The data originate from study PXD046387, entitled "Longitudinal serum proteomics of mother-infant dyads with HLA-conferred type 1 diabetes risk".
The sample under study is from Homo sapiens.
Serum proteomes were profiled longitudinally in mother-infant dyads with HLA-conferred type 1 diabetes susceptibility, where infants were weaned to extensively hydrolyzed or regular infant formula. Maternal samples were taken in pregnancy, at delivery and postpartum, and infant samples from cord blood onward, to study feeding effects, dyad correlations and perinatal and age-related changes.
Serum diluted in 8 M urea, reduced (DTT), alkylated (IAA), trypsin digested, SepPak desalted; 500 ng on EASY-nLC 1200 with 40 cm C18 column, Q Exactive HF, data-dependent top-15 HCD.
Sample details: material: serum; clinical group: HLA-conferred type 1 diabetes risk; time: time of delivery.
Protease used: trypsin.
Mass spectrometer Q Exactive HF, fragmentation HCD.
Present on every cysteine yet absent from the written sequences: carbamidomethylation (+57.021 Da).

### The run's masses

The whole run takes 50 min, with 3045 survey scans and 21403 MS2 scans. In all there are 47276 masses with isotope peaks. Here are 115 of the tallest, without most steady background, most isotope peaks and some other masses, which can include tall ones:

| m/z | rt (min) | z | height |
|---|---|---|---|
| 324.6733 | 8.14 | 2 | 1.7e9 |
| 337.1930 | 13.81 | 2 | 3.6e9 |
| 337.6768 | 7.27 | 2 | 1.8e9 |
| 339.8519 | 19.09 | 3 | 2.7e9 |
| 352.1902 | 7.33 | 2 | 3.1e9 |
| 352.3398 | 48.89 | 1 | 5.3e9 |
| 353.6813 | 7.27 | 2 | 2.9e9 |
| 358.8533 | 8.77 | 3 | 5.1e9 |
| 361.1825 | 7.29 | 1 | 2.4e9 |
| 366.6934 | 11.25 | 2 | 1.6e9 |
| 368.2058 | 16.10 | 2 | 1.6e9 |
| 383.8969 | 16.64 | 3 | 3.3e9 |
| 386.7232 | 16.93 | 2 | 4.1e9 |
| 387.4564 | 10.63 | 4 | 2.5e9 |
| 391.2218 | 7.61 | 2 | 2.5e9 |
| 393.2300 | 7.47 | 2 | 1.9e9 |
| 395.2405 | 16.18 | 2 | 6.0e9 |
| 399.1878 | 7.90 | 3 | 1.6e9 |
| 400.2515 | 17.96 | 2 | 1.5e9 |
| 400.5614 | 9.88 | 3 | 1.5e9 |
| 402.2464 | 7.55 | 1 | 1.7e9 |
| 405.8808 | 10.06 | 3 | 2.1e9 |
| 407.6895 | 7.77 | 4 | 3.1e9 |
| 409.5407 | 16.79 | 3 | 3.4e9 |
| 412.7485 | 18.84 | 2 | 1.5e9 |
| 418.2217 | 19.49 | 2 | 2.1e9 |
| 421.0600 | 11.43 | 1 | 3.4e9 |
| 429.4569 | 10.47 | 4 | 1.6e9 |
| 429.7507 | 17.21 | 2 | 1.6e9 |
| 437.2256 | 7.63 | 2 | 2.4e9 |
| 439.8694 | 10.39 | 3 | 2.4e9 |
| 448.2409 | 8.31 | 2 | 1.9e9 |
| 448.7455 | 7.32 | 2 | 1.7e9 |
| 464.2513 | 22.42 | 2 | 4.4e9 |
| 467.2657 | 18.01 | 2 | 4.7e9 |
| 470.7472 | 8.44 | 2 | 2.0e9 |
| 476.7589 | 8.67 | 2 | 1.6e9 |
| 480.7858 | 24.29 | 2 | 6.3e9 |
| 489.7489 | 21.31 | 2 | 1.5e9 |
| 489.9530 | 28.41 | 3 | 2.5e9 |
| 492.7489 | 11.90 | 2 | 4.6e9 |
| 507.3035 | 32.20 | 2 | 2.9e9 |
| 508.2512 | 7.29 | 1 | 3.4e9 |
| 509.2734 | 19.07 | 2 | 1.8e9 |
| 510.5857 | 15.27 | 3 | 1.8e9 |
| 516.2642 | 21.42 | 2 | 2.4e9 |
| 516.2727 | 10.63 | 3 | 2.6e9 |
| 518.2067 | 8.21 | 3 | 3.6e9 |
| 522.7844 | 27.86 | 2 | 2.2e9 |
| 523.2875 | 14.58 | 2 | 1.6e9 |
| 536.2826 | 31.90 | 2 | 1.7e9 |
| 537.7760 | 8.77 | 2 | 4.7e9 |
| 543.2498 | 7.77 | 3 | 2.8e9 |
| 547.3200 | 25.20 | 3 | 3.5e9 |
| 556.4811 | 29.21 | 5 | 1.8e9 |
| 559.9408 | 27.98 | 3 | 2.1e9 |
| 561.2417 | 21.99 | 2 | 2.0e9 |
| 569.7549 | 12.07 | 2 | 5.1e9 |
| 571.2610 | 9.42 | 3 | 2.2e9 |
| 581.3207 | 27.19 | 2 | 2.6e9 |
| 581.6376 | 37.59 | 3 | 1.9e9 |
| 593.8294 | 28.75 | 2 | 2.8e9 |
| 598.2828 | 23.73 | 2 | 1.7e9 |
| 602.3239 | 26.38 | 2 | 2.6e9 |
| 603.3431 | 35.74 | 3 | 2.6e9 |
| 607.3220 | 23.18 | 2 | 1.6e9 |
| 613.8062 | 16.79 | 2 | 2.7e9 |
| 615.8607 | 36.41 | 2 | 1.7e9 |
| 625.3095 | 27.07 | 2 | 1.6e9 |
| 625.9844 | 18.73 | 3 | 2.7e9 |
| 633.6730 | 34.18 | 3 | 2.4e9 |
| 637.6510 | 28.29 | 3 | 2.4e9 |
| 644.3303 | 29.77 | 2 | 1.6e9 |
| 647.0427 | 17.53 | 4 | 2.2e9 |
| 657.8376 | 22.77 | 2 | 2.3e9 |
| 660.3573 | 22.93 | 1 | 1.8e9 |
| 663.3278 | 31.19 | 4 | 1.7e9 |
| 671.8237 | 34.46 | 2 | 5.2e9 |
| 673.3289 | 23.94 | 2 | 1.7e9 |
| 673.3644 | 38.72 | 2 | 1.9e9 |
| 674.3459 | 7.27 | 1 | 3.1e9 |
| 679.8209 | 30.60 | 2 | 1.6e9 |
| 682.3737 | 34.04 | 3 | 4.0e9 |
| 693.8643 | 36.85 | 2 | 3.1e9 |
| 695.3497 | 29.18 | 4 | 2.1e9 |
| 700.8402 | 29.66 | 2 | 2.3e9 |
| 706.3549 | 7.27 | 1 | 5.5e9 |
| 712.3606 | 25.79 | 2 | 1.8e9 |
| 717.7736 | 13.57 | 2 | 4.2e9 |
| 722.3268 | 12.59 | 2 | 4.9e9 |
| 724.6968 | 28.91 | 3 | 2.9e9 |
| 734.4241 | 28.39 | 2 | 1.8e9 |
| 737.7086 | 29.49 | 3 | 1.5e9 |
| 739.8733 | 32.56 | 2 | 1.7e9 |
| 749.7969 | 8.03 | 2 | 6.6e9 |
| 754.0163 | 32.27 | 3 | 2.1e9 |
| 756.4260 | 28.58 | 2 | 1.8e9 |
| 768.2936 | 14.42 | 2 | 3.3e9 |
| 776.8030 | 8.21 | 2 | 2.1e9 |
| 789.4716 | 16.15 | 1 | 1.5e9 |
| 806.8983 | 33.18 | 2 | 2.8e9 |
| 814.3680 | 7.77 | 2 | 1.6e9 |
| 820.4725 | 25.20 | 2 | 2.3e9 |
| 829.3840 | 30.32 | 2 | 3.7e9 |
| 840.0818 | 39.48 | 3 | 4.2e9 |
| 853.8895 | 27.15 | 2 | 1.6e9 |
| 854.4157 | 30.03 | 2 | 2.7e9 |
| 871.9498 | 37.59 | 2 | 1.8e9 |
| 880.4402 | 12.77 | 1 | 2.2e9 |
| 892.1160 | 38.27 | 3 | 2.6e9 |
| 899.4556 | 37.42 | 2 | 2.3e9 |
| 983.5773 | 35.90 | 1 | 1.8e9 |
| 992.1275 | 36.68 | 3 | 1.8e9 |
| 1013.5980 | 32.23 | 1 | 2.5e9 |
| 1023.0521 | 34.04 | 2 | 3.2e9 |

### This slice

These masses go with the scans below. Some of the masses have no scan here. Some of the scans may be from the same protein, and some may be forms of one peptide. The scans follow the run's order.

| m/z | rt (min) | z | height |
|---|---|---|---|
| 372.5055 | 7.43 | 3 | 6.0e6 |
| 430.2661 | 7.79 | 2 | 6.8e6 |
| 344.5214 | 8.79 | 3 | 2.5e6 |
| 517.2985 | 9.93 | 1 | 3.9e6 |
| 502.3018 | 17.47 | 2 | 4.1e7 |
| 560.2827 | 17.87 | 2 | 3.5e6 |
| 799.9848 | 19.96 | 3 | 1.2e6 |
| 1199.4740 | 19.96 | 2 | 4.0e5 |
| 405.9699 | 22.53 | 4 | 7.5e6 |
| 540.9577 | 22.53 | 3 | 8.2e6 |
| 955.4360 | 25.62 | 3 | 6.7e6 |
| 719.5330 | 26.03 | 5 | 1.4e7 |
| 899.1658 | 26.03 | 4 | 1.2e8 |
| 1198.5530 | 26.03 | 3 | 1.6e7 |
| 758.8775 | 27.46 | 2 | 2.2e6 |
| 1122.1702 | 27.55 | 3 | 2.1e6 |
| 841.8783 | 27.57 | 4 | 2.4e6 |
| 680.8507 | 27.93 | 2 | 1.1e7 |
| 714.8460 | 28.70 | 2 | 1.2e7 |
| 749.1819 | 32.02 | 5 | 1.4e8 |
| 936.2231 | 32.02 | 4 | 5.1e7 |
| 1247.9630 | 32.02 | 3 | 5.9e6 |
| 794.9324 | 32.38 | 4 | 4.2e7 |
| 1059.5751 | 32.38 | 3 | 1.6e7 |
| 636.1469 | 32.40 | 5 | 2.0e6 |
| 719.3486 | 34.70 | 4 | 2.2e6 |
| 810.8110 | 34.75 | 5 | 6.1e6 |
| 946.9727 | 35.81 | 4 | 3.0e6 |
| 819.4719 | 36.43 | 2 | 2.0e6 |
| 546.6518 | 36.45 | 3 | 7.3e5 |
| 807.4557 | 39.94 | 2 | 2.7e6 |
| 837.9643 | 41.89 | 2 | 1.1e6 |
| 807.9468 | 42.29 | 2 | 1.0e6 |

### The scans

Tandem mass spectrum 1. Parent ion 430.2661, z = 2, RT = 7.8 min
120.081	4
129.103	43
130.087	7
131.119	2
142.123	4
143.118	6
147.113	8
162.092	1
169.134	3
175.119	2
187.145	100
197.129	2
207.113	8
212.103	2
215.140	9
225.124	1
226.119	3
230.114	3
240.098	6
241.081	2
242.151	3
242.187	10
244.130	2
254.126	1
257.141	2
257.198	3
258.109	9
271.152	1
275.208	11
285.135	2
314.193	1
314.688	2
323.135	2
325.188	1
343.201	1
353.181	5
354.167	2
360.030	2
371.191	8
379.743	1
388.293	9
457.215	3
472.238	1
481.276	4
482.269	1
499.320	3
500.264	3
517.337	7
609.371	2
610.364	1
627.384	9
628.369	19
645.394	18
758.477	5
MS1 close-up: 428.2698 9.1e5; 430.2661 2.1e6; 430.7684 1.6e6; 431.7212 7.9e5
Top candidate: TLQELKK (confidence 90%)
From: Apolipoprotein B-100 (APOB, P04114)
Explained peaks: y1-H2O (129.103), y1-NH3 (130.087), y1 (147.113), a2 (187.145), b2-H2O (197.129), b2 (215.140), int QE-CO (230.114), int QE-H2O (240.098), int LQ (242.151), int LK (242.187), y2-H2O (257.198), int QE (258.109), y2 (275.208), y5-H2O 2+ (314.193), y5-NH3 2+ (314.688), b3-H2O (325.188), b3 (343.201), int LQE-H2O (353.181), int LQE (371.191), y6 2+ (379.743), y3 (388.293), b4 (472.238), y4-H2O (499.320), y4 (517.337), y5-H2O (627.384), y5-NH3 (628.369), y5 (645.394), y6 (758.477)

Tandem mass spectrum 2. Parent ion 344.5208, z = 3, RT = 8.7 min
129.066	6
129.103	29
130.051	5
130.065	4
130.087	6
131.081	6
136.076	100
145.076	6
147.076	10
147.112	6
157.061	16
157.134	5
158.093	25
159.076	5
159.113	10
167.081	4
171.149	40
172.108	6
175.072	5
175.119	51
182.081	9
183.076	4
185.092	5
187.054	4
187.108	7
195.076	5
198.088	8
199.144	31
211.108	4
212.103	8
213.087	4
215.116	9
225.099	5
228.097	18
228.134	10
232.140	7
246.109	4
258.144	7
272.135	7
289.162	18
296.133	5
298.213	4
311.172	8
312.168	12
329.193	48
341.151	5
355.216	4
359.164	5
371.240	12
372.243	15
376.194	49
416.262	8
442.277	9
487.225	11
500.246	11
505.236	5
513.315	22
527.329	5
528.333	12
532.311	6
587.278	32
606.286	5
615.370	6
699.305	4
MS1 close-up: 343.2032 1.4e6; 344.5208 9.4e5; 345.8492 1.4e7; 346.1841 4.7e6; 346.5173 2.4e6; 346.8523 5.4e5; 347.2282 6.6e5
Top candidate: VVVQTESGGR (confidence 99%)
From: Pregnancy zone protein (PZP, P20742)
Explained peaks: y1-NH3 (158.093), a2 (171.149), y1 (175.119), b2 (199.144), y2-NH3 (215.116), y2 (232.140), y3-NH3 (272.135), y3 (289.162), b3 (298.213), y4-NH3 (359.164), y4 (376.194), y5-H2O (487.225), y5 (505.236), y6 (606.286)

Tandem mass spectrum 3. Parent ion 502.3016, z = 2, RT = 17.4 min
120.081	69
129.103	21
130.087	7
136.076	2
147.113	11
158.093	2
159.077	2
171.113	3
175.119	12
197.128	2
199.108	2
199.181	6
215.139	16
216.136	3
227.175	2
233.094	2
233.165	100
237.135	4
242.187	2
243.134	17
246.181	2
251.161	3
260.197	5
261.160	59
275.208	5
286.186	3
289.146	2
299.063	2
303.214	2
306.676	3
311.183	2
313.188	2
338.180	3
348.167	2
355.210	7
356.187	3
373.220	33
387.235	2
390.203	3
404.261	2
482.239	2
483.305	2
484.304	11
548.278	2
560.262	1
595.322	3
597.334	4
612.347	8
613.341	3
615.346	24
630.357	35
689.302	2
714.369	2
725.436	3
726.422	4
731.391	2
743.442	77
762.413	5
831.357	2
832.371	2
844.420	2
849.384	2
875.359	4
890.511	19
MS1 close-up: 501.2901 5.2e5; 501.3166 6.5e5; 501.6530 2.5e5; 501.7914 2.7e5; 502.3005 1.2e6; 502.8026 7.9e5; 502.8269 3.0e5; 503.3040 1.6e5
Top candidate: LFIP[Oxidation]QITR (confidence 65%)
From: Pregnancy-specific beta-1-glycoprotein 9 (PSG9, Q00887), if the peptide is right
Explained peaks: immonium F (120.081), y1-NH3 (158.093), y1 (175.119), int IT-H2O (197.128), int IT (215.139), a2 (233.165), b2 (261.160), y5-H2O 2+ (306.676), b5-H2O (597.334), y5-H2O (612.347), b5 (615.346), y5 (630.357), y6-H2O (725.436), y6-NH3 (726.422), y6 (743.442), y7 (890.511)

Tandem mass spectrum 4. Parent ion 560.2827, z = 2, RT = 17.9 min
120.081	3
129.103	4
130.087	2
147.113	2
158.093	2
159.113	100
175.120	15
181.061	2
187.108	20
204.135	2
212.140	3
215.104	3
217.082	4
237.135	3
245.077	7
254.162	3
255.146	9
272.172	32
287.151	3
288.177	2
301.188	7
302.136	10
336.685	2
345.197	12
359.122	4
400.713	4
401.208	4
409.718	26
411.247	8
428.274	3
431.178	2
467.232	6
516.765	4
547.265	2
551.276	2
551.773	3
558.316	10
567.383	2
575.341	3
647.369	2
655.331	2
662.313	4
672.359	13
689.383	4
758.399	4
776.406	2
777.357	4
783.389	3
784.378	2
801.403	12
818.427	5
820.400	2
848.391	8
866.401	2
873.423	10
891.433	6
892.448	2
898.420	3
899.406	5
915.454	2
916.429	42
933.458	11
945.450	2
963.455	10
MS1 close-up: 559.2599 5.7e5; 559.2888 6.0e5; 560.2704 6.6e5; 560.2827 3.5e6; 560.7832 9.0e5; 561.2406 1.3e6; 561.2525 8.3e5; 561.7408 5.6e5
Top candidate: SVDENFRPR (confidence 99%)
From: Pregnancy zone protein (PZP, P20742)
Explained peaks: immonium F (120.081), y1-NH3 (158.093), a2 (159.113), y1 (175.120), b2 (187.108), int VD (215.104), int DE-CO (217.082), int DE (245.077), y2-H2O (254.162), y2-NH3 (255.146), y2 (272.172), y4 2+ (288.177), b3 (302.136), y5-NH3 2+ (336.685), y5 2+ (345.197), int DEN (359.122), y6-H2O 2+ (400.713), y6-NH3 2+ (401.208), y6 2+ (409.718), y3-NH3 (411.247), y3 (428.274), b4 (431.178), y7 2+ (467.232), y8 2+ (516.765), int ENFR (547.265), precursor-H2O 2+ (551.276), precursor-NH3 2+ (551.773), y4-NH3 (558.316), y4 (575.341), y5-NH3 (672.359), y5 (689.383), y6-NH3 (801.403), y6 (818.427), a7 (820.400), b7 (848.391), y7-H2O (915.454), y7-NH3 (916.429), y7 (933.458), b8 (945.450)

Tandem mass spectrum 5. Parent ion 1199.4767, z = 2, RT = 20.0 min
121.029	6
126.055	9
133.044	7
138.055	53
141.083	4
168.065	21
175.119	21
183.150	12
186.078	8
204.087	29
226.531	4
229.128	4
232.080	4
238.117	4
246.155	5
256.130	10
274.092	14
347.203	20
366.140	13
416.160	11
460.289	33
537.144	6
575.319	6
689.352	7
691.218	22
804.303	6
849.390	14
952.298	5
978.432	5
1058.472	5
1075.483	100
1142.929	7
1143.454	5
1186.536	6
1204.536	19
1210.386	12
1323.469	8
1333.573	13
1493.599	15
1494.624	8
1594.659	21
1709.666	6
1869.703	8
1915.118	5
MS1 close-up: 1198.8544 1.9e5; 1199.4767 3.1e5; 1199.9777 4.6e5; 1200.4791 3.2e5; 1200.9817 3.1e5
Top candidate: IPGTCCDTCEEPECNDITAR (confidence 99%)
From: von Willebrand factor (VWF, P04275)
Explained peaks: immonium C(cam) (133.044), y1 (175.119), a2 (183.150), y2-NH3 (229.128), int PGT-H2O (238.117), y2 (246.155), int PGT (256.130), y3 (347.203), int PGTC (416.160), y4 (460.289), int TCCD (537.144), y5 (575.319), y6 (689.352), int PGTCCD (691.218), b7 (804.303), y7 (849.390), y8 (978.432), y9-NH3 (1058.472), y9 (1075.483), y19 2+ (1142.929), y10 (1204.536), b11 (1323.469), y11 (1333.573), y12 (1493.599), y13 (1594.659), y14 (1709.666), y15 (1869.703)

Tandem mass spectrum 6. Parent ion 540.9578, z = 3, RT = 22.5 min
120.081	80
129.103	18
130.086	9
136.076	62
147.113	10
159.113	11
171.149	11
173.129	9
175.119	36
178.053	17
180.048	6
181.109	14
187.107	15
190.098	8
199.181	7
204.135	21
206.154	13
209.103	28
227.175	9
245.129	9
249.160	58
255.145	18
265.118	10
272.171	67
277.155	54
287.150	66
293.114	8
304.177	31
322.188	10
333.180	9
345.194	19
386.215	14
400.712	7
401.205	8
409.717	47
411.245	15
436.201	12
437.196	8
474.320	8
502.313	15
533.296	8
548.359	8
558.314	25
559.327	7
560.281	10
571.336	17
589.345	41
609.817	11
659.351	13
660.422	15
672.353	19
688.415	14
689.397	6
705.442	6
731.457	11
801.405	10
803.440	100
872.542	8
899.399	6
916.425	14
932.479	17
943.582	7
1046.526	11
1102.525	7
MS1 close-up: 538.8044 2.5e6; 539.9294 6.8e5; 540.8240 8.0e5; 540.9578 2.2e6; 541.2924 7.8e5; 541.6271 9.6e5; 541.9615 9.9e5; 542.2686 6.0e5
Against scan 4, the neutral mass is about 501.30 Da heavier. Shared peaks include scan 4's y1, y2, y5 2+ and y6 2+. Moved by the same mass: scan 4's b2 to 688.415 (b6 here), b3 to 803.440 (b7 here), b4 to 932.479 (b8 here).
Top candidate: FRVVSVDENFRPR (confidence 99%)
From: Pregnancy zone protein (PZP, P20742)
Explained peaks: immonium F (120.081), int VS-CO (159.113), y1 (175.119), int VS (187.107), y2-NH3 (255.145), y2 (272.171), b2-NH3 (287.150), b2 (304.177), y5 2+ (345.194), b3-NH3 (386.215), y6-H2O 2+ (400.712), y6-NH3 2+ (401.205), y6 2+ (409.717), y3-NH3 (411.245), a4 (474.320), b4 (502.313), y4-NH3 (558.314), y9 2+ (560.281), b5-H2O (571.336), b5 (589.345), y10 2+ (609.817), y11 2+ (659.351), a6 (660.422), y5-NH3 (672.353), b6 (688.415), y6-NH3 (801.405), b7 (803.440), y7-NH3 (916.425), b8 (932.479), b9 (1046.526), y9-NH3 (1102.525)
Another precursor seems to contribute: HAIILLTDGK (2+), giving y1 (147.113), y2 (204.135), b2 (209.103), b3 (322.188), y5 (533.296), b5 (548.359), y8 (872.542), y9 (943.582)

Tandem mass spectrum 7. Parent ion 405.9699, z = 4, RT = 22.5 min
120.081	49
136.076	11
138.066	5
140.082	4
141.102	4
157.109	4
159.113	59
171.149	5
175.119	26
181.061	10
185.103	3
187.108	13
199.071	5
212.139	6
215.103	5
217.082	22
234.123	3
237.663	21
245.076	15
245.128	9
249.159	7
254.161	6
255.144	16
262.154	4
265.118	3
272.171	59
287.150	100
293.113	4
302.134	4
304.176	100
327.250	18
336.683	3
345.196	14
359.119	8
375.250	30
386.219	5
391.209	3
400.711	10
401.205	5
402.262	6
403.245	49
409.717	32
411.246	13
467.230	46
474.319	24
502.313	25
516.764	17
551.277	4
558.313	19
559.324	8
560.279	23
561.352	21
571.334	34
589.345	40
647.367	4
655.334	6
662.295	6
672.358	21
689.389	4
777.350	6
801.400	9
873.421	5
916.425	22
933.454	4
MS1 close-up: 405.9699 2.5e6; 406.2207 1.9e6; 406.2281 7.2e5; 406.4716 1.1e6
The same neutral mass as scan 6, in a different charge state and at about the same time. Recurring here: scan 6's b2, b4, b5, y1, y2, y5 2+, y6 2+ and y9 2+.
Top candidate: FRVVSVDENFRPR (confidence 99%)
From: Pregnancy zone protein (PZP, P20742)
Explained peaks: immonium F (120.081), y1-H2O (157.109), int VS-CO (159.113), y1 (175.119), int VS (187.108), int VD (215.103), int DE-CO (217.082), int DE (245.076), y2-H2O (254.161), y2-NH3 (255.144), y2 (272.171), b2-NH3 (287.150), int SVD (302.134), b2 (304.176), y5-NH3 2+ (336.683), y5 2+ (345.196), int DEN (359.119), a3 (375.250), b3-NH3 (386.219), y6-H2O 2+ (400.711), y6-NH3 2+ (401.205), b3 (403.245), y6 2+ (409.717), y3-NH3 (411.246), y7 2+ (467.230), a4 (474.319), b4 (502.313), y8 2+ (516.764), y9-H2O 2+ (551.277), y4-NH3 (558.313), y9 2+ (560.279), a5 (561.352), b5-H2O (571.334), b5 (589.345), y5-NH3 (672.358), y5 (689.389), y6-NH3 (801.400), y7-NH3 (916.425), y7 (933.454)

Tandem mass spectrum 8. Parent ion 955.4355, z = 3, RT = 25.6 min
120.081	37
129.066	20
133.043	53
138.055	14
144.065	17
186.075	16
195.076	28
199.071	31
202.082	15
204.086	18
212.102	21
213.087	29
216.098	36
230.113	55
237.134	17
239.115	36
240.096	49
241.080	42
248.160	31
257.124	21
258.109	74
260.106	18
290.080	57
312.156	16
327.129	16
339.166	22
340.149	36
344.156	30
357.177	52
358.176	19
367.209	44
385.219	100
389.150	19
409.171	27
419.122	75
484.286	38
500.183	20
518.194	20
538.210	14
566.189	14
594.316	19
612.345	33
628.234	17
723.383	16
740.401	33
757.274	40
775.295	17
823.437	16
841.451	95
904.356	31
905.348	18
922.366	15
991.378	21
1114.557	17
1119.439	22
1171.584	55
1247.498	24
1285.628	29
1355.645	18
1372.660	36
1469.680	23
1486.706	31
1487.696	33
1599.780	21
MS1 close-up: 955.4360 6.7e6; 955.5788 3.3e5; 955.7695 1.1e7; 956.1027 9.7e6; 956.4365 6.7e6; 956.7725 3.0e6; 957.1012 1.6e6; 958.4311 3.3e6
Top candidate: QEVCEEFSQQLNSNGCITQQVHTK (confidence 99%)
From: Pregnancy zone protein (PZP, P20742)
Explained peaks: immonium F (120.081), immonium C(cam) (133.043), int NS (202.082), int SQ (216.098), a2 (230.113), int VH (237.134), int HT (239.115), b2-H2O (240.096), b2-NH3 (241.080), y2 (248.160), int QQ (257.124), b2 (258.109), int VC (260.106), int CE (290.080), b3-H2O (339.166), b3-NH3 (340.149), int SQQ (344.156), b3 (357.177), y3-H2O (367.209), y3 (385.219), int EVC (389.150), int CEE (419.122), y4 (484.286), b4-NH3 (500.183), int EVCE (518.194), int CEEF (566.189), y5 (612.345), b5-H2O (628.234), y6-NH3 (723.383), y6 (740.401), b6-H2O (757.274), b6 (775.295), y7-H2O (823.437), y7 (841.451), b7-H2O (904.356), b7 (922.366), b8-H2O (991.378), y9 (1114.557), b9-H2O (1119.439), y10 (1171.584), b10-H2O (1247.498), y11 (1285.628), y12-NH3 (1355.645), y12 (1372.660), y13-NH3 (1469.680), y13 (1486.706), y14 (1599.780)

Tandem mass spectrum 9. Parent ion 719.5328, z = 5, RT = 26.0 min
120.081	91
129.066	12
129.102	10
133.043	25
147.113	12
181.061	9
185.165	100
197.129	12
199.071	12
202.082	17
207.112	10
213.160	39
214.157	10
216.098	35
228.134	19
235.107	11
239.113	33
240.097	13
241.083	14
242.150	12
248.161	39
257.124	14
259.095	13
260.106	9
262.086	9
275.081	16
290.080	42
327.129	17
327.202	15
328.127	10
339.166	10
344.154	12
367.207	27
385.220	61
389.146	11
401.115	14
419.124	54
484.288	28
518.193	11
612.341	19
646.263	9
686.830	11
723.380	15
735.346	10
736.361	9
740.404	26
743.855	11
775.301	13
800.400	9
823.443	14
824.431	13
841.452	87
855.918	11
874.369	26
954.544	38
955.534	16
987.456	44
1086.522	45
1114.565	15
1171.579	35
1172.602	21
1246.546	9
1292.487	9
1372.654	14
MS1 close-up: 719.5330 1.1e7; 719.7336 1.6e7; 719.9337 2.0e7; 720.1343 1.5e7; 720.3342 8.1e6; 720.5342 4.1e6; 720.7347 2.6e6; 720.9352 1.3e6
Against scan 8, the neutral mass is about 729.34 Da heavier. The peaks in common include scan 8's y3, y4, y5, y6, y7, y9, y10 and y12. Moved by the same mass: scan 8's b2 to 987.456 (b8 here), b3 to 1086.522 (b9 here).
Top candidate: VLNCDKQEVCEEFSQQLNSNGCITQQVHTK (confidence 99%)
From: Pregnancy zone protein (PZP, P20742)
Explained peaks: immonium F (120.081), y1-H2O (129.102), immonium C(cam) (133.043), y1 (147.113), a2 (185.165), int NS (202.082), int FS-CO (207.112), b2 (213.160), int SQ (216.098), int LN (228.134), int FS (235.107), int HT (239.113), int QL (242.150), y2 (248.161), int QQ (257.124), int VC (260.106), int CE-CO (262.086), int NC (275.081), int CE (290.080), b3 (327.202), int SQQ (344.154), y3-H2O (367.207), y3 (385.220), int EVC (389.146), int CEE-H2O (401.115), int CEE (419.124), y4 (484.288), int EVCE (518.193), y5 (612.341), y12 2+ (686.830), y6-NH3 (723.380), y13-NH3 2+ (735.346), y6 (740.404), y13 2+ (743.855), y14 2+ (800.400), y7-H2O (823.443), y7-NH3 (824.431), y7 (841.452), y15-NH3 2+ (855.918), y8 (954.544), b8 (987.456), b9 (1086.522), y9 (1114.565), y10 (1171.579), b10 (1246.546), y12 (1372.654)

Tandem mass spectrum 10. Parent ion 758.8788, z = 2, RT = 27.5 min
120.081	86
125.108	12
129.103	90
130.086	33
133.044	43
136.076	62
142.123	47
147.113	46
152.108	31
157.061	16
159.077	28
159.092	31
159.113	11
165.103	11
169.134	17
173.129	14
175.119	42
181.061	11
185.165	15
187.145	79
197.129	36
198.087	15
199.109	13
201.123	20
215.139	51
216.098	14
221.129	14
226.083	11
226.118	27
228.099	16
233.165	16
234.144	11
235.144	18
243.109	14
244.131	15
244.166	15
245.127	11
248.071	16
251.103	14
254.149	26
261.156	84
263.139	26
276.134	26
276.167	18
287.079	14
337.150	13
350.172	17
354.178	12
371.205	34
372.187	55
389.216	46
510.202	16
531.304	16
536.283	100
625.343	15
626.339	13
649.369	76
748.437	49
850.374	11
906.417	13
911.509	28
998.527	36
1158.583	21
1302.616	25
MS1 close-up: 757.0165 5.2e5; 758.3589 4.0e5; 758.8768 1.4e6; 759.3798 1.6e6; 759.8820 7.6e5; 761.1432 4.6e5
Top candidate: LTGSCSYVLFQNK (confidence 99%)
From: von Willebrand factor (VWF, P04275)
Explained peaks: immonium F (120.081), y1-H2O (129.103), y1-NH3 (130.086), immonium C(cam) (133.044), immonium Y (136.076), y1 (147.113), int TG (159.077), a2 (187.145), b2-H2O (197.129), b2 (215.139), int YV-CO (235.144), int QN (243.109), y2-NH3 (244.131), a3 (244.166), int SC (248.071), int SY (251.103), b3-H2O (254.149), y2 (261.156), int YV (263.139), int FQ (276.134), int SYV (350.172), y3-H2O (371.205), y3-NH3 (372.187), y3 (389.216), int CSYV (510.202), y4 (536.283), y5 (649.369), y6 (748.437), b8-H2O (850.374), y7 (911.509), y8 (998.527), y11 (1302.616)

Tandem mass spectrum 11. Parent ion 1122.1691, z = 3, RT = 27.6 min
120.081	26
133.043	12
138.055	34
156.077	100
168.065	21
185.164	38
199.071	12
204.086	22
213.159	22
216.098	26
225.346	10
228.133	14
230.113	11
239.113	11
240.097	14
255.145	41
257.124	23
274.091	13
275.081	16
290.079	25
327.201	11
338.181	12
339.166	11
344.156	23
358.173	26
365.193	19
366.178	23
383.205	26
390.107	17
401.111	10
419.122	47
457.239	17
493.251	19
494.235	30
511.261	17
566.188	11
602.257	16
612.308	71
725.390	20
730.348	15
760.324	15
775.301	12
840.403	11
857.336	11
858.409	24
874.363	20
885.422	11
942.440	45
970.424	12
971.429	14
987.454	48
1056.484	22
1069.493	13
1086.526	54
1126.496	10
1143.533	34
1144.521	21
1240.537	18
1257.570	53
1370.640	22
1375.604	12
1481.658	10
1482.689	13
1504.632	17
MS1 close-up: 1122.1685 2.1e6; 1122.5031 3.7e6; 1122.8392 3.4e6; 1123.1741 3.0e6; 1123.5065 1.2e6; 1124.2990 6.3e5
Compared with scan 9, this peptide measures about 229.14 Da lighter. Shared peaks include that scan's b2, b3, b8 and b9. Shifted by that mass: that scan's y3 to 156.077 (y1 here), y4 to 255.145 (y2 here), y5 to 383.205 (y3 here), y6 to 511.261 (y4 here), y7 to 612.308 (y5 here).
Top candidate: VLNCDKQEVCEEFSQQLNSNGCITQQVH (confidence 99%)
From: Pregnancy zone protein (PZP, P20742)
Explained peaks: immonium F (120.081), immonium C(cam) (133.043), y1 (156.077), a2 (185.164), b2 (213.159), int SQ (216.098), int LN (228.133), int TQ (230.113), y2 (255.145), int QQ (257.124), int NC (275.081), int CE (290.079), b3 (327.201), int SQQ (344.156), int TQQ (358.173), y3-H2O (365.193), y3-NH3 (366.178), y3 (383.205), int NCD (390.107), int CEE-H2O (401.111), int CEE (419.122), int SQQL (457.239), y4-H2O (493.251), b8 2+ (494.235), y4 (511.261), int CEEF (566.188), b5 (602.257), y5 (612.308), y6 (725.390), b6 (730.348), b7-H2O (840.403), b7 (858.409), y7 (885.422), y8 (942.440), b8-NH3 (970.424), b8-NH3 iso1 (971.429), b8 (987.454), y9 (1056.484), b9-NH3 (1069.493), b9 (1086.526), y10-NH3 (1126.496), y10 (1143.533), b21 2+ (1240.537), y11 (1257.570), y12 (1370.640), b11 (1375.604), y13-NH3 (1481.658), b12 (1504.632)

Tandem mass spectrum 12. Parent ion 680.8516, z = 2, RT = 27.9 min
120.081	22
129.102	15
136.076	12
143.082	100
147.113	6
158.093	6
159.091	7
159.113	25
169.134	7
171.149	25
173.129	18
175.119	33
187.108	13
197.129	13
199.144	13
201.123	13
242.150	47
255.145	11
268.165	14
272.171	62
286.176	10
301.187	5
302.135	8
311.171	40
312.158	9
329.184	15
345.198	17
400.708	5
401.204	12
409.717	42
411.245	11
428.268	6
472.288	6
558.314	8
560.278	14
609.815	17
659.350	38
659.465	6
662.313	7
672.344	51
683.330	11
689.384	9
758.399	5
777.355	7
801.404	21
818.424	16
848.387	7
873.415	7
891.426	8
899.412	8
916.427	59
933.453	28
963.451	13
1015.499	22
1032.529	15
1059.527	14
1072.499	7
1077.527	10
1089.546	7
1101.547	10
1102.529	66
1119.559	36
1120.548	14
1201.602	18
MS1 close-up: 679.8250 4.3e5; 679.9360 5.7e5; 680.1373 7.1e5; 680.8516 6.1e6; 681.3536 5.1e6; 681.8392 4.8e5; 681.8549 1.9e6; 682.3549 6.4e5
Relative to scan 4, the neutral mass is about 241.14 Da heavier. Shared peaks include that scan's y1, y2, y3, y5, y5 2+, y6, y6 2+ and y7. Shifted by that mass: that scan's b7 to 1089.546 (b9 here).
Top candidate: [Carbamyl]-VVSVDENFRPR (confidence 90%)
From: Pregnancy zone protein (PZP, P20742)
Explained peaks: immonium F (120.081), b1 (143.082), y1-NH3 (158.093), int VS-CO (159.113), y1 (175.119), int VS (187.108), b2 (242.150), y2-NH3 (255.145), int VSV-H2O (268.165), y2 (272.171), int VSV (286.176), a3 (301.187), int SVD (302.135), b3-H2O (311.171), b3 (329.184), y5 2+ (345.198), y6-H2O 2+ (400.708), y6-NH3 2+ (401.204), y6 2+ (409.717), y3-NH3 (411.245), y3 (428.268), y4-NH3 (558.314), y9 2+ (560.278), y10 2+ (609.815), precursor-NH3 2+ (672.344), y5 (689.384), y6-NH3 (801.404), y6 (818.424), y7-NH3 (916.427), y7 (933.453), y8-NH3 (1015.499), y8 (1032.529), b9-NH3 (1072.499), b9 (1089.546), y9-H2O (1101.547), y9-NH3 (1102.529), y9 (1119.559), y10-NH3 (1201.602)

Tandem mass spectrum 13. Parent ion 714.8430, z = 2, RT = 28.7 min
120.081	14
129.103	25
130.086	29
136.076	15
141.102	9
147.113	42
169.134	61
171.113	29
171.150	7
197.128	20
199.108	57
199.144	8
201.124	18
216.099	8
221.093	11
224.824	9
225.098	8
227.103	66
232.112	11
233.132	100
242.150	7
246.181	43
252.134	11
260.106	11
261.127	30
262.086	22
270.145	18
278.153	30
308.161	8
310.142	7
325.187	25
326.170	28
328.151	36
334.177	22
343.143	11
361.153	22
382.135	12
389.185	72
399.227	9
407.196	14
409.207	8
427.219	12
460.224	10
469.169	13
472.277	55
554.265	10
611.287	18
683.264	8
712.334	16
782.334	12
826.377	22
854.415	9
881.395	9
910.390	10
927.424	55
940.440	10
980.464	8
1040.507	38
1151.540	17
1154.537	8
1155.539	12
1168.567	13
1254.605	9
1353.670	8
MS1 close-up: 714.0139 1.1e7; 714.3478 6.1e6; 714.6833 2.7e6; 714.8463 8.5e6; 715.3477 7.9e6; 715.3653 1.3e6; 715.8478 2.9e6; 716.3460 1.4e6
Top candidate: M[Oxidation]LQITNTGFEMK (confidence 90%)
From: Pregnancy zone protein (PZP, P20742)
Explained peaks: immonium F (120.081), y1-H2O (129.103), y1-NH3 (130.086), y1 (147.113), b2-CH4SO (197.128), a2 (233.132), b2 (261.127), y2 (278.153), b3-CH4SO (325.187), b3 (389.185), y3 (407.196), y4 (554.265), y5 (611.287), y6 (712.334), y7 (826.377), y8-NH3 (910.390), y8 (927.424), y9 (1040.507), b10 (1151.540), y10 (1168.567)
Another precursor seems to contribute: TPEVTCVVVDVSHEDPEVK (3+), giving b2 (199.108), y2 (246.181), b3 (328.151), b4 (427.219), y4 (472.277), y8 (940.440), y10 (1154.537)

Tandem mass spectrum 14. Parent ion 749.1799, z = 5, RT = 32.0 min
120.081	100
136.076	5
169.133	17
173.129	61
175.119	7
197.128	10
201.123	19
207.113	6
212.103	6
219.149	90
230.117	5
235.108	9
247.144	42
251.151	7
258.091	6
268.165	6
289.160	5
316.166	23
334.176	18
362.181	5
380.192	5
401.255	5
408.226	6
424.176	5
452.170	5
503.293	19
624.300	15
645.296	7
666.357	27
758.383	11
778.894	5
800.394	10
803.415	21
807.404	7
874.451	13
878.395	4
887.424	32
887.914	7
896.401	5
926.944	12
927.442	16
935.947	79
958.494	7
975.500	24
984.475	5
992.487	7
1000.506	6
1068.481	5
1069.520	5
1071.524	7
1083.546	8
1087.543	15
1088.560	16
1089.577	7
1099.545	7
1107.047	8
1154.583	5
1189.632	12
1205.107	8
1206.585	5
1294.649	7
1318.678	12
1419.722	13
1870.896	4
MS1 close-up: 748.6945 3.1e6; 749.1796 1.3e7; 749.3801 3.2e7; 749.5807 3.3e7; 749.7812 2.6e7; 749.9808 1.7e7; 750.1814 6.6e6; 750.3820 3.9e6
Top candidate: VFSLSGSYIHLEPVAGTLPCGHTETITAHYTLNR (confidence 99%)
From: Pregnancy zone protein (PZP, P20742)
Explained peaks: immonium F (120.081), immonium Y (136.076), int PV-CO (169.133), int SL-CO (173.129), y1 (175.119), int PV (197.128), int SL (201.123), int FS-CO (207.113), a2 (219.149), int FS (235.108), b2 (247.144), int IH (251.151), int PC (258.091), int PVA (268.165), y2 (289.160), b3-H2O (316.166), b3 (334.176), int HLE-H2O (362.181), int HLE (380.192), int PCGH (452.170), y4 (503.293), y16 3+ (624.300), y5 (666.357), y13 2+ (778.894), y6 (803.415), y14 2+ (807.404), y7 (874.451), y15 2+ (887.424), y16-H2O 2+ (926.944), y16-NH3 2+ (927.442), y16 2+ (935.947), y8 (975.500), y17 2+ (992.487), y19 2+ (1071.524), y20 2+ (1107.047), y10 (1189.632), y22 2+ (1205.107), y11 (1318.678), y12 (1419.722), y16 (1870.896)

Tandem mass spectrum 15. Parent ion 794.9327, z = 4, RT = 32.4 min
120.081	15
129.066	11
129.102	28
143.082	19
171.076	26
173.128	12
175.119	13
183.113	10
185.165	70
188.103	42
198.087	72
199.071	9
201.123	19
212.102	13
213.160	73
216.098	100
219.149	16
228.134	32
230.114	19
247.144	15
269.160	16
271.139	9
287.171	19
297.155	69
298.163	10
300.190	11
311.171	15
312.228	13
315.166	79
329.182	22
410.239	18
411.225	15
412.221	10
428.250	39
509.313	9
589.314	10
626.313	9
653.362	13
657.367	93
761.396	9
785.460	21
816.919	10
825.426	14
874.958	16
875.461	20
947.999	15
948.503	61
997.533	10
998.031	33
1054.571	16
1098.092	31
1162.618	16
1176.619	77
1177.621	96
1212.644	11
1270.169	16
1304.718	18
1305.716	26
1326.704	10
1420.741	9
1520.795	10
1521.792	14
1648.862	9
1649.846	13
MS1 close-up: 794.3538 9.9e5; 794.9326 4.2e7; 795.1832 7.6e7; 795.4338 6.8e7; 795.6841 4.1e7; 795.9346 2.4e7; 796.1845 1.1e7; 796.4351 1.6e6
Top candidate: NTVLVLNTQSLVFVQTDKPMYKPGQTVR (confidence 90%)
From: Pregnancy zone protein (PZP, P20742)
Explained peaks: immonium F (120.081), int TV-CO (173.128), y1 (175.119), int TV-H2O (183.113), int VL-CO (185.165), a2 (188.103), b2-H2O (198.087), b2-NH3 (199.071), int TV (201.123), int TQ-H2O (212.102), int VL (213.160), b2 (216.098), int VF-CO (219.149), int LN (228.134), int TQ (230.114), int VF (247.144), a3 (287.171), b3-H2O (297.155), int SLV (300.190), int VLV (312.228), b3 (315.166), y6 2+ (329.182), b4-H2O (410.239), b4-NH3 (411.225), b4 (428.250), b5-H2O (509.313), y6 (657.367), y7 (785.460), y16 2+ (947.999), y17 2+ (997.533), y10 (1176.619), y10 iso1 (1177.621), y11 (1304.718), y11 iso1 (1305.716), y13 (1520.795), y13 iso1 (1521.792), y14 (1648.862)

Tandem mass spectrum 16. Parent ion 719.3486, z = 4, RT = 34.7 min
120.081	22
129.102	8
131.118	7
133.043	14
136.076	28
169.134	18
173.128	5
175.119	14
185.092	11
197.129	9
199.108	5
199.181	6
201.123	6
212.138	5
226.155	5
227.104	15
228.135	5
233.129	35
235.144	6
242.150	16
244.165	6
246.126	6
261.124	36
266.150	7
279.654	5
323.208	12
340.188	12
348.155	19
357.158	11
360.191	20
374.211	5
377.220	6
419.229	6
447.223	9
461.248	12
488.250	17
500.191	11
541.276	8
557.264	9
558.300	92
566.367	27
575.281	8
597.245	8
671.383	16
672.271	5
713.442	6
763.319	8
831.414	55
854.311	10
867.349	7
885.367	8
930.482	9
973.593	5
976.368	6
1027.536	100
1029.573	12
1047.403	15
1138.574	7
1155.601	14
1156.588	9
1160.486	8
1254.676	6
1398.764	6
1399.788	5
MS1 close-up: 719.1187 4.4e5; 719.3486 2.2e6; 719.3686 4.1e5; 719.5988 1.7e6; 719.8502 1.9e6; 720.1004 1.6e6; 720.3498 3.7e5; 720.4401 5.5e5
Top candidate: no peptide assigned

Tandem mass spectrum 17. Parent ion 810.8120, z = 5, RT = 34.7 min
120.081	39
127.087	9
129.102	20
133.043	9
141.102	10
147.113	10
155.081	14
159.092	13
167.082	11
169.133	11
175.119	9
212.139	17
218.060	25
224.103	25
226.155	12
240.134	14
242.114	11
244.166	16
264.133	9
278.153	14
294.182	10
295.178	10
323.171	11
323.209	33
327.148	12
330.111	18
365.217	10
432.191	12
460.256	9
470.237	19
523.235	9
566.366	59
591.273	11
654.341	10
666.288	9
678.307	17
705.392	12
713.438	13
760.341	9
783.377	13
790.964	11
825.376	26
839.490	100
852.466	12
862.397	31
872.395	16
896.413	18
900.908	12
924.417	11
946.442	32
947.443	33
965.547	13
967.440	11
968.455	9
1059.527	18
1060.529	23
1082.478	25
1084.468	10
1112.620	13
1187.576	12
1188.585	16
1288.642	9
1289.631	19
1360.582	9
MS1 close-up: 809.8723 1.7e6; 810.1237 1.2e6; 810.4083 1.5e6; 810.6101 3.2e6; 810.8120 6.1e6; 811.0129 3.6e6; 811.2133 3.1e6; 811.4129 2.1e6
Top candidate: QAM[Oxidation]GELSELSFHYLIMAKGVIVRSGTHTLPVESGDMK as its M+2 isotope (confidence 50%); else QAMGELSELSFHYLIM[Oxidation]AKGVIVRSGTHTLPVESGDMK as its M+2 isotope (confidence 10%)
Same sequence; the site is what is uncertain.
From: Pregnancy zone protein (PZP, P20742), if the peptide is right
Explained peaks under the best match: immonium F (120.081), y1-H2O (129.102), y1 (147.113), y2 (278.153), b3-NH3 (330.111), y4-H2O (432.191), y6 (666.288), y8 (862.397)

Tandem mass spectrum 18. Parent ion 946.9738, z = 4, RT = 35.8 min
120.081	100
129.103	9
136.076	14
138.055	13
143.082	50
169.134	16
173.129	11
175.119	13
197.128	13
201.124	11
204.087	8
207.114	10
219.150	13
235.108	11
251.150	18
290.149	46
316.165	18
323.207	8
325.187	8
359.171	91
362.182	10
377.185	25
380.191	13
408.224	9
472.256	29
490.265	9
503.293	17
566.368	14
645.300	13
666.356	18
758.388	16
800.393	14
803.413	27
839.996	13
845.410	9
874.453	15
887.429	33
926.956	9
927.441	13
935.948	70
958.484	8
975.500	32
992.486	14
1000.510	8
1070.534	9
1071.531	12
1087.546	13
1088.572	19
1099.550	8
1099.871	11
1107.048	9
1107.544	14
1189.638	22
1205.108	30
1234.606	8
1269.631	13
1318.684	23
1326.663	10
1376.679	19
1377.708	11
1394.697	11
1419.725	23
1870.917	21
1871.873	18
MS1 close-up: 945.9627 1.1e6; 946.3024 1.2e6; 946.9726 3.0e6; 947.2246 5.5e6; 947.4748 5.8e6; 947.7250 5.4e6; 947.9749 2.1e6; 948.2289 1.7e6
Relative to scan 14, this peptide measures about 43.00 Da heavier. The peaks in common include scan 14's y12, y15 2+, y16, y16 2+, y17 2+, y19 2+, y20 2+ and y22 2+. Moved by the same mass: scan 14's b2 to 290.149, b3 to 377.185.
Top candidate: [Carbamyl]-VFSLSGSYIHLEPVAGTLPCGHTETITAHYTLNR (confidence 85%)
From: Pregnancy zone protein (PZP, P20742)
Explained peaks: immonium F (120.081), immonium Y (136.076), b1 (143.082), int PV-CO (169.134), int SL-CO (173.129), y1 (175.119), int PV (197.128), int SL (201.124), int FS-CO (207.114), int FS (235.108), int IH (251.150), b2 (290.149), int PVAG (325.187), b3-H2O (359.171), int HLE-H2O (362.182), b3 (377.185), int HLE (380.191), b4-H2O (472.256), b4 (490.265), y4 (503.293), y5 (666.356), y6 (803.413), y7 (874.453), y15 2+ (887.429), y16-H2O 2+ (926.956), y16-NH3 2+ (927.441), y16 2+ (935.948), y8-NH3 (958.484), y8 (975.500), y17 2+ (992.486), y19 2+ (1071.531), y9 (1088.572), y20 2+ (1107.048), y20 2+ iso1 (1107.544), y10 (1189.638), y22 2+ (1205.108), y23 2+ (1269.631), y11 (1318.684), b12 (1376.679), y25 2+ (1394.697), y12 (1419.725), y16 (1870.917)

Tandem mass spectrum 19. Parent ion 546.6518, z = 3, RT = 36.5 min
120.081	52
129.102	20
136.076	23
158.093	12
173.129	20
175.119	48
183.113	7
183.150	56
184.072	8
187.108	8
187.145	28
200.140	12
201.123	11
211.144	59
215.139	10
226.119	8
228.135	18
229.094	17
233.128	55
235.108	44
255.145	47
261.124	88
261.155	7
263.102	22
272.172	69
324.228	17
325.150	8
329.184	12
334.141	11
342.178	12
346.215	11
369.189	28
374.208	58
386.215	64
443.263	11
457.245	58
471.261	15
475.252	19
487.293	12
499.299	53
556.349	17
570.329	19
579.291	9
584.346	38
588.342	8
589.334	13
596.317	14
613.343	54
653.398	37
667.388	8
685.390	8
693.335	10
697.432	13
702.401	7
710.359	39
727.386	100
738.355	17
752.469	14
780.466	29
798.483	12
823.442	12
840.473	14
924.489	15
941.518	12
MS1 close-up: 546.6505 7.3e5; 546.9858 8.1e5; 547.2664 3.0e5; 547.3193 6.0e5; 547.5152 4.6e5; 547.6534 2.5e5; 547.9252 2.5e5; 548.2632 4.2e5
Top candidate: LPIPYITINNLNPR (confidence 98%)
From: Pregnancy-specific beta-1-glycoprotein 9 (PSG9, Q00887)
Explained peaks: immonium Y (136.076), y1-NH3 (158.093), y1 (175.119), a2 (183.150), int IT-CO (187.145), int IN-CO (200.140), b2 (211.144), int IT (215.139), int IN (228.135), int NN (229.094), int PY-CO (233.128), y2-NH3 (255.145), int PY (261.124), y2 (272.172), b3 (324.228), int TIN (329.184), int INN (342.178), y3-NH3 (369.189), int IPY (374.208), y3 (386.215), y8 2+ (471.261), int IPYI (487.293), y4 (499.299), a5 (556.349), b5 (584.346), int PYITI (588.342), y5-NH3 (596.317), y5 (613.343), int PIPYIT (685.390), b6 (697.432), y6-NH3 (710.359), y6 (727.386), b7-H2O (780.466), b7 (798.483), y7-NH3 (823.442), y7 (840.473), y8-NH3 (924.489), y8 (941.518)

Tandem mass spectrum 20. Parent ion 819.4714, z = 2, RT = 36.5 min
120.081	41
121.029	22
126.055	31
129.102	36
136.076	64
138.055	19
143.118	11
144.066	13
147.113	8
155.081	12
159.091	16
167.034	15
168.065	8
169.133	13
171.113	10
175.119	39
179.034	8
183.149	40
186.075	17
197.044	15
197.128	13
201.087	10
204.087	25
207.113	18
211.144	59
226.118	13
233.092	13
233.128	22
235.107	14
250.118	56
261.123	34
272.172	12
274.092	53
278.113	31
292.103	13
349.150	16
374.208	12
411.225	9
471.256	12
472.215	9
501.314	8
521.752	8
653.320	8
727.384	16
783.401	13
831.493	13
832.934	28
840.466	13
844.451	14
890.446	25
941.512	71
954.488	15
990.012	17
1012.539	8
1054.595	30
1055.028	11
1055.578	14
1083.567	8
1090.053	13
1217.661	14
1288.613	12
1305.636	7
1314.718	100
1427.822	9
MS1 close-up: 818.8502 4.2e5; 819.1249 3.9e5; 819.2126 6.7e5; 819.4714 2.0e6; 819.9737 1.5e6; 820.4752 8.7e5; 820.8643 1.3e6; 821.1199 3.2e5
The same neutral mass as scan 19, at another charge and at about the same time. Recurring here: that scan's b2, y1, y2, y6, y7, y8 and y8 2+.
Top candidate: LPIPYITINNLNPR (confidence 99%)
From: Pregnancy-specific beta-1-glycoprotein 9 (PSG9, Q00887)
Explained peaks: immonium Y (136.076), y1 (175.119), a2 (183.149), b2 (211.144), y2 (272.172), int IPY (374.208), y8 2+ (471.256), y6 (727.384), y7 (840.466), y8 (941.512), y9 (1054.595), y10 (1217.661), y11 (1314.718)

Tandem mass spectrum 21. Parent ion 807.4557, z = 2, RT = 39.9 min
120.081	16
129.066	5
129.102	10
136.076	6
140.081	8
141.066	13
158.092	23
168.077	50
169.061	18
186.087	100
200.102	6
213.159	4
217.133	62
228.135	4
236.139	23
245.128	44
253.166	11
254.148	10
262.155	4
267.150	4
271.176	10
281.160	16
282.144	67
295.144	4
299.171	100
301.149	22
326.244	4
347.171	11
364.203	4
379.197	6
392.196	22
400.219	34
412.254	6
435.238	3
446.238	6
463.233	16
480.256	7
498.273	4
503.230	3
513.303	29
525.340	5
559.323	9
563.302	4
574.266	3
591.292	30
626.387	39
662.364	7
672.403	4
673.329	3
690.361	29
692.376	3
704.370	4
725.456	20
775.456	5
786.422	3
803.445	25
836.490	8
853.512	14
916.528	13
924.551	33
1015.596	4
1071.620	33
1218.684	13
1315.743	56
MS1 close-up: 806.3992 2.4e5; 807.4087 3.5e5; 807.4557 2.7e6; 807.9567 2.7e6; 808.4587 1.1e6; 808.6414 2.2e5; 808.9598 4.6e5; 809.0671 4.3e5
Top candidate: QGIPFFAQVLLVD[Dehydrated]GK (confidence 90%)
From: Pregnancy zone protein (PZP, P20742)
Explained peaks: immonium F (120.081), y1-H2O (129.102), a2 (158.092), b2-H2O (168.077), b2-NH3 (169.061), b2 (186.087), int AQ (200.102), int VL (213.159), int PF-CO (217.133), int QV (228.135), int PF (245.128), int FF-CO (267.150), a3 (271.176), b3-H2O (281.160), b3-NH3 (282.144), int FF (295.144), b3 (299.171), y3 (301.149), int VLL (326.244), int FAQ (347.171), b4-NH3 (379.197), int PFF (392.196), y4 (400.219), int AQVL (412.254), int FAQV (446.238), int PFFA (463.233), y5 (513.303), int PFFAQ (591.292), y6 (626.387), a6 (662.364), b6-NH3 (673.329), b6 (690.361), y7 (725.456), y8-NH3 (836.490), y8 (853.512), y9 (924.551), y10 (1071.620), y11 (1218.684), y12 (1315.743)

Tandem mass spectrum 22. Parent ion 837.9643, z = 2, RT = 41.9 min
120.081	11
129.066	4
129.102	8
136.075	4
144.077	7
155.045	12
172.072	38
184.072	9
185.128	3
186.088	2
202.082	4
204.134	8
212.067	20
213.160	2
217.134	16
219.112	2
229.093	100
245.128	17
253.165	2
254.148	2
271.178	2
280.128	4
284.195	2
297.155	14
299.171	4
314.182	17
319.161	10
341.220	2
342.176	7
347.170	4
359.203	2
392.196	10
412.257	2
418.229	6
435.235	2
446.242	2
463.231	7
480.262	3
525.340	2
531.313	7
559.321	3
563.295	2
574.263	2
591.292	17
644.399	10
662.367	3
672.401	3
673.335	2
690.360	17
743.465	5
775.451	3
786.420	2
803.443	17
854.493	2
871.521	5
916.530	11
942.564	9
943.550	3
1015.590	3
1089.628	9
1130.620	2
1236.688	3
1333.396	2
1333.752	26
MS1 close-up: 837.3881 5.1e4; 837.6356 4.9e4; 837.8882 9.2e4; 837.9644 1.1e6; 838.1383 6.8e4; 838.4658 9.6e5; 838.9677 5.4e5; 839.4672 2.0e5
Top candidate: [Carbamyl]-QGIPFFAQVLLVDGK (confidence 90%)
From: Pregnancy zone protein (PZP, P20742)
Explained peaks: immonium F (120.081), y1-H2O (129.102), a1 (144.077), b1 (172.072), y2 (204.134), b2-NH3 (212.067), int VL (213.160), int PF-CO (217.134), int FA (219.112), b2 (229.093), int PF (245.128), int AQV (299.171), a3 (314.182), y3 (319.161), int QVL (341.220), b3 (342.176), int FAQ (347.170), int PFF (392.196), int AQVL (412.257), y4 (418.229), int FAQV (446.242), int PFFA (463.231), y5 (531.313), int PFFAQ (591.292), y6 (644.399), int PFFAQV (690.360), y7 (743.465), y8-NH3 (854.493), y8 (871.521), y9 (942.564), y10 (1089.628), y11 (1236.688), y12 (1333.752)

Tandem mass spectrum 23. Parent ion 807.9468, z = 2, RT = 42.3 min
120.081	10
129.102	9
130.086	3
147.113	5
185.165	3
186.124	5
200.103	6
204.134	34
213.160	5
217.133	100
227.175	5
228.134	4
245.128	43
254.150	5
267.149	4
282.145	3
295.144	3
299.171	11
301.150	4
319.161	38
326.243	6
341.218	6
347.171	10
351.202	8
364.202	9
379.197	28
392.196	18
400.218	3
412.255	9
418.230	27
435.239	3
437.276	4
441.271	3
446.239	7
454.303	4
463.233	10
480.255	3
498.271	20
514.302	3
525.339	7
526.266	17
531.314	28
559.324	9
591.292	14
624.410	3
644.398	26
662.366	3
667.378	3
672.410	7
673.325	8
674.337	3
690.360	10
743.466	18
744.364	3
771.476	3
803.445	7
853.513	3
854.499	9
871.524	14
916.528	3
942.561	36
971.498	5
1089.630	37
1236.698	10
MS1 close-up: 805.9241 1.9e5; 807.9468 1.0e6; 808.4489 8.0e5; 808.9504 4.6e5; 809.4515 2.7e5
Compared with scan 22, the neutral mass is about 60.03 Da lighter. Shared peaks include that scan's y4, y5, y6, y7, y8, y9, y10 and y11. Moved by the same mass: scan 22's b3 to 282.145.
Top candidate: [Gln->pyro-Glu]-QGIPFFAQVLLVDGK (confidence 99%)
From: Pregnancy zone protein (PZP, P20742)
Explained peaks: immonium F (120.081), y1-H2O (129.102), y1-NH3 (130.086), y1 (147.113), int VL-CO (185.165), y2-H2O (186.124), int AQ (200.103), y2 (204.134), int VL (213.160), int PF-CO (217.133), int LL (227.175), int QV (228.134), int PF (245.128), a3 (254.150), int FF-CO (267.149), b3 (282.145), int FF (295.144), int AQV (299.171), y3-H2O (301.150), y3 (319.161), int VLL (326.243), int QVL (341.218), int FAQ (347.171), a4 (351.202), b4 (379.197), int PFF (392.196), y4-H2O (400.218), int AQVL (412.255), y4 (418.230), int LLVD (441.271), int FAQV (446.239), int QVLL (454.303), int PFFA (463.233), a5 (498.271), b5 (526.266), y5 (531.314), int PFFAQ (591.292), y6 (644.398), y12 2+ (667.378), int PFFAQV (690.360), y7 (743.466), y8-H2O (853.513), y8-NH3 (854.499), y8 (871.524), y9 (942.561), b9 (971.498), y10 (1089.630), y11 (1236.698)

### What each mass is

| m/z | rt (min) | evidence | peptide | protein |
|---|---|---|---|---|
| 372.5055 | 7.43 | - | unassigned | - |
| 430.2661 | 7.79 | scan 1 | TLQELKK | APOB |
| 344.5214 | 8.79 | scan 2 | VVVQTESGGR | PZP |
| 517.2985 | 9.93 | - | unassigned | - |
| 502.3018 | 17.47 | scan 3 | LFIP[Oxidation]QITR (uncertain) | PSG9, if the peptide is right |
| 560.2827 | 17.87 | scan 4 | SVDENFRPR | PZP |
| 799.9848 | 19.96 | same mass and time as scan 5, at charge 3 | IPGTCCDTCEEPECNDITAR | VWF |
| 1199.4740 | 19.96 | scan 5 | IPGTCCDTCEEPECNDITAR | VWF |
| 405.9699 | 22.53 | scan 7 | FRVVSVDENFRPR | PZP |
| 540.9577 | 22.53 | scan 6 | FRVVSVDENFRPR | PZP |
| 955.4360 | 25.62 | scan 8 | QEVCEEFSQQLNSNGCITQQVHTK | PZP |
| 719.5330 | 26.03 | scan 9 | VLNCDKQEVCEEFSQQLNSNGCITQQVHTK | PZP |
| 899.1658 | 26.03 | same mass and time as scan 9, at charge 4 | VLNCDKQEVCEEFSQQLNSNGCITQQVHTK | PZP |
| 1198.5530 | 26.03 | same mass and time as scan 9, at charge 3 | VLNCDKQEVCEEFSQQLNSNGCITQQVHTK | PZP |
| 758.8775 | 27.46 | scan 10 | LTGSCSYVLFQNK | VWF |
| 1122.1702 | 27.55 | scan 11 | VLNCDKQEVCEEFSQQLNSNGCITQQVH | PZP |
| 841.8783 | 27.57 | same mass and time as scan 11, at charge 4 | VLNCDKQEVCEEFSQQLNSNGCITQQVH | PZP |
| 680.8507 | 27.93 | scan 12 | [Carbamyl]-VVSVDENFRPR | PZP |
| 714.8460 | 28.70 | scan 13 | M[Oxidation]LQITNTGFEMK | PZP |
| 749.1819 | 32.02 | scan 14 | VFSLSGSYIHLEPVAGTLPCGHTETITAHYTLNR | PZP |
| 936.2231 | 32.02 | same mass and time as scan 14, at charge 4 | VFSLSGSYIHLEPVAGTLPCGHTETITAHYTLNR | PZP |
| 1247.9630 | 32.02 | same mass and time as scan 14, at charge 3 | VFSLSGSYIHLEPVAGTLPCGHTETITAHYTLNR | PZP |
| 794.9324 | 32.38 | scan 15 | NTVLVLNTQSLVFVQTDKPMYKPGQTVR | PZP |
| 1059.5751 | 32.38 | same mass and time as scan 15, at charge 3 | NTVLVLNTQSLVFVQTDKPMYKPGQTVR | PZP |
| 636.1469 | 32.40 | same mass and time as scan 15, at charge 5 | NTVLVLNTQSLVFVQTDKPMYKPGQTVR | PZP |
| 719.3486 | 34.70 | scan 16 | unassigned | - |
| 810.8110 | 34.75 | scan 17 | QAM[Oxidation]GELSELSFHYLIMAKGVIVRSGTHTLPVESGDMK as its M+2 isotope (only a guess) | PZP, if the peptide is right |
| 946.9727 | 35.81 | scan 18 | [Carbamyl]-VFSLSGSYIHLEPVAGTLPCGHTETITAHYTLNR | PZP |
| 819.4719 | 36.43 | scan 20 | LPIPYITINNLNPR | PSG9 |
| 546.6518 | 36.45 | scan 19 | LPIPYITINNLNPR | PSG9 |
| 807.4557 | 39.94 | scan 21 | QGIPFFAQVLLVD[Dehydrated]GK | PZP |
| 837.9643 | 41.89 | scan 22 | [Carbamyl]-QGIPFFAQVLLVDGK | PZP |
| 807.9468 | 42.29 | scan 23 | [Gln->pyro-Glu]-QGIPFFAQVLLVDGK | PZP |

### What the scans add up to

- Scans 2, 4, 6, 7, 8, 9, 11, 12, 13, 14, 15, 18, 21, 22 and 23: 11 peptides of Pregnancy zone protein (PZP, P20742). These scans cover residues 117-157, 204-213, 274-315, 357-371 and 447-480 of its 1482 residues. Scan 17 may belong here too.
- Scans 5 and 10: 2 peptides of von Willebrand factor (VWF, P04275). These scans cover residues 1968-1980 and 2711-2730 of its 2813 residues.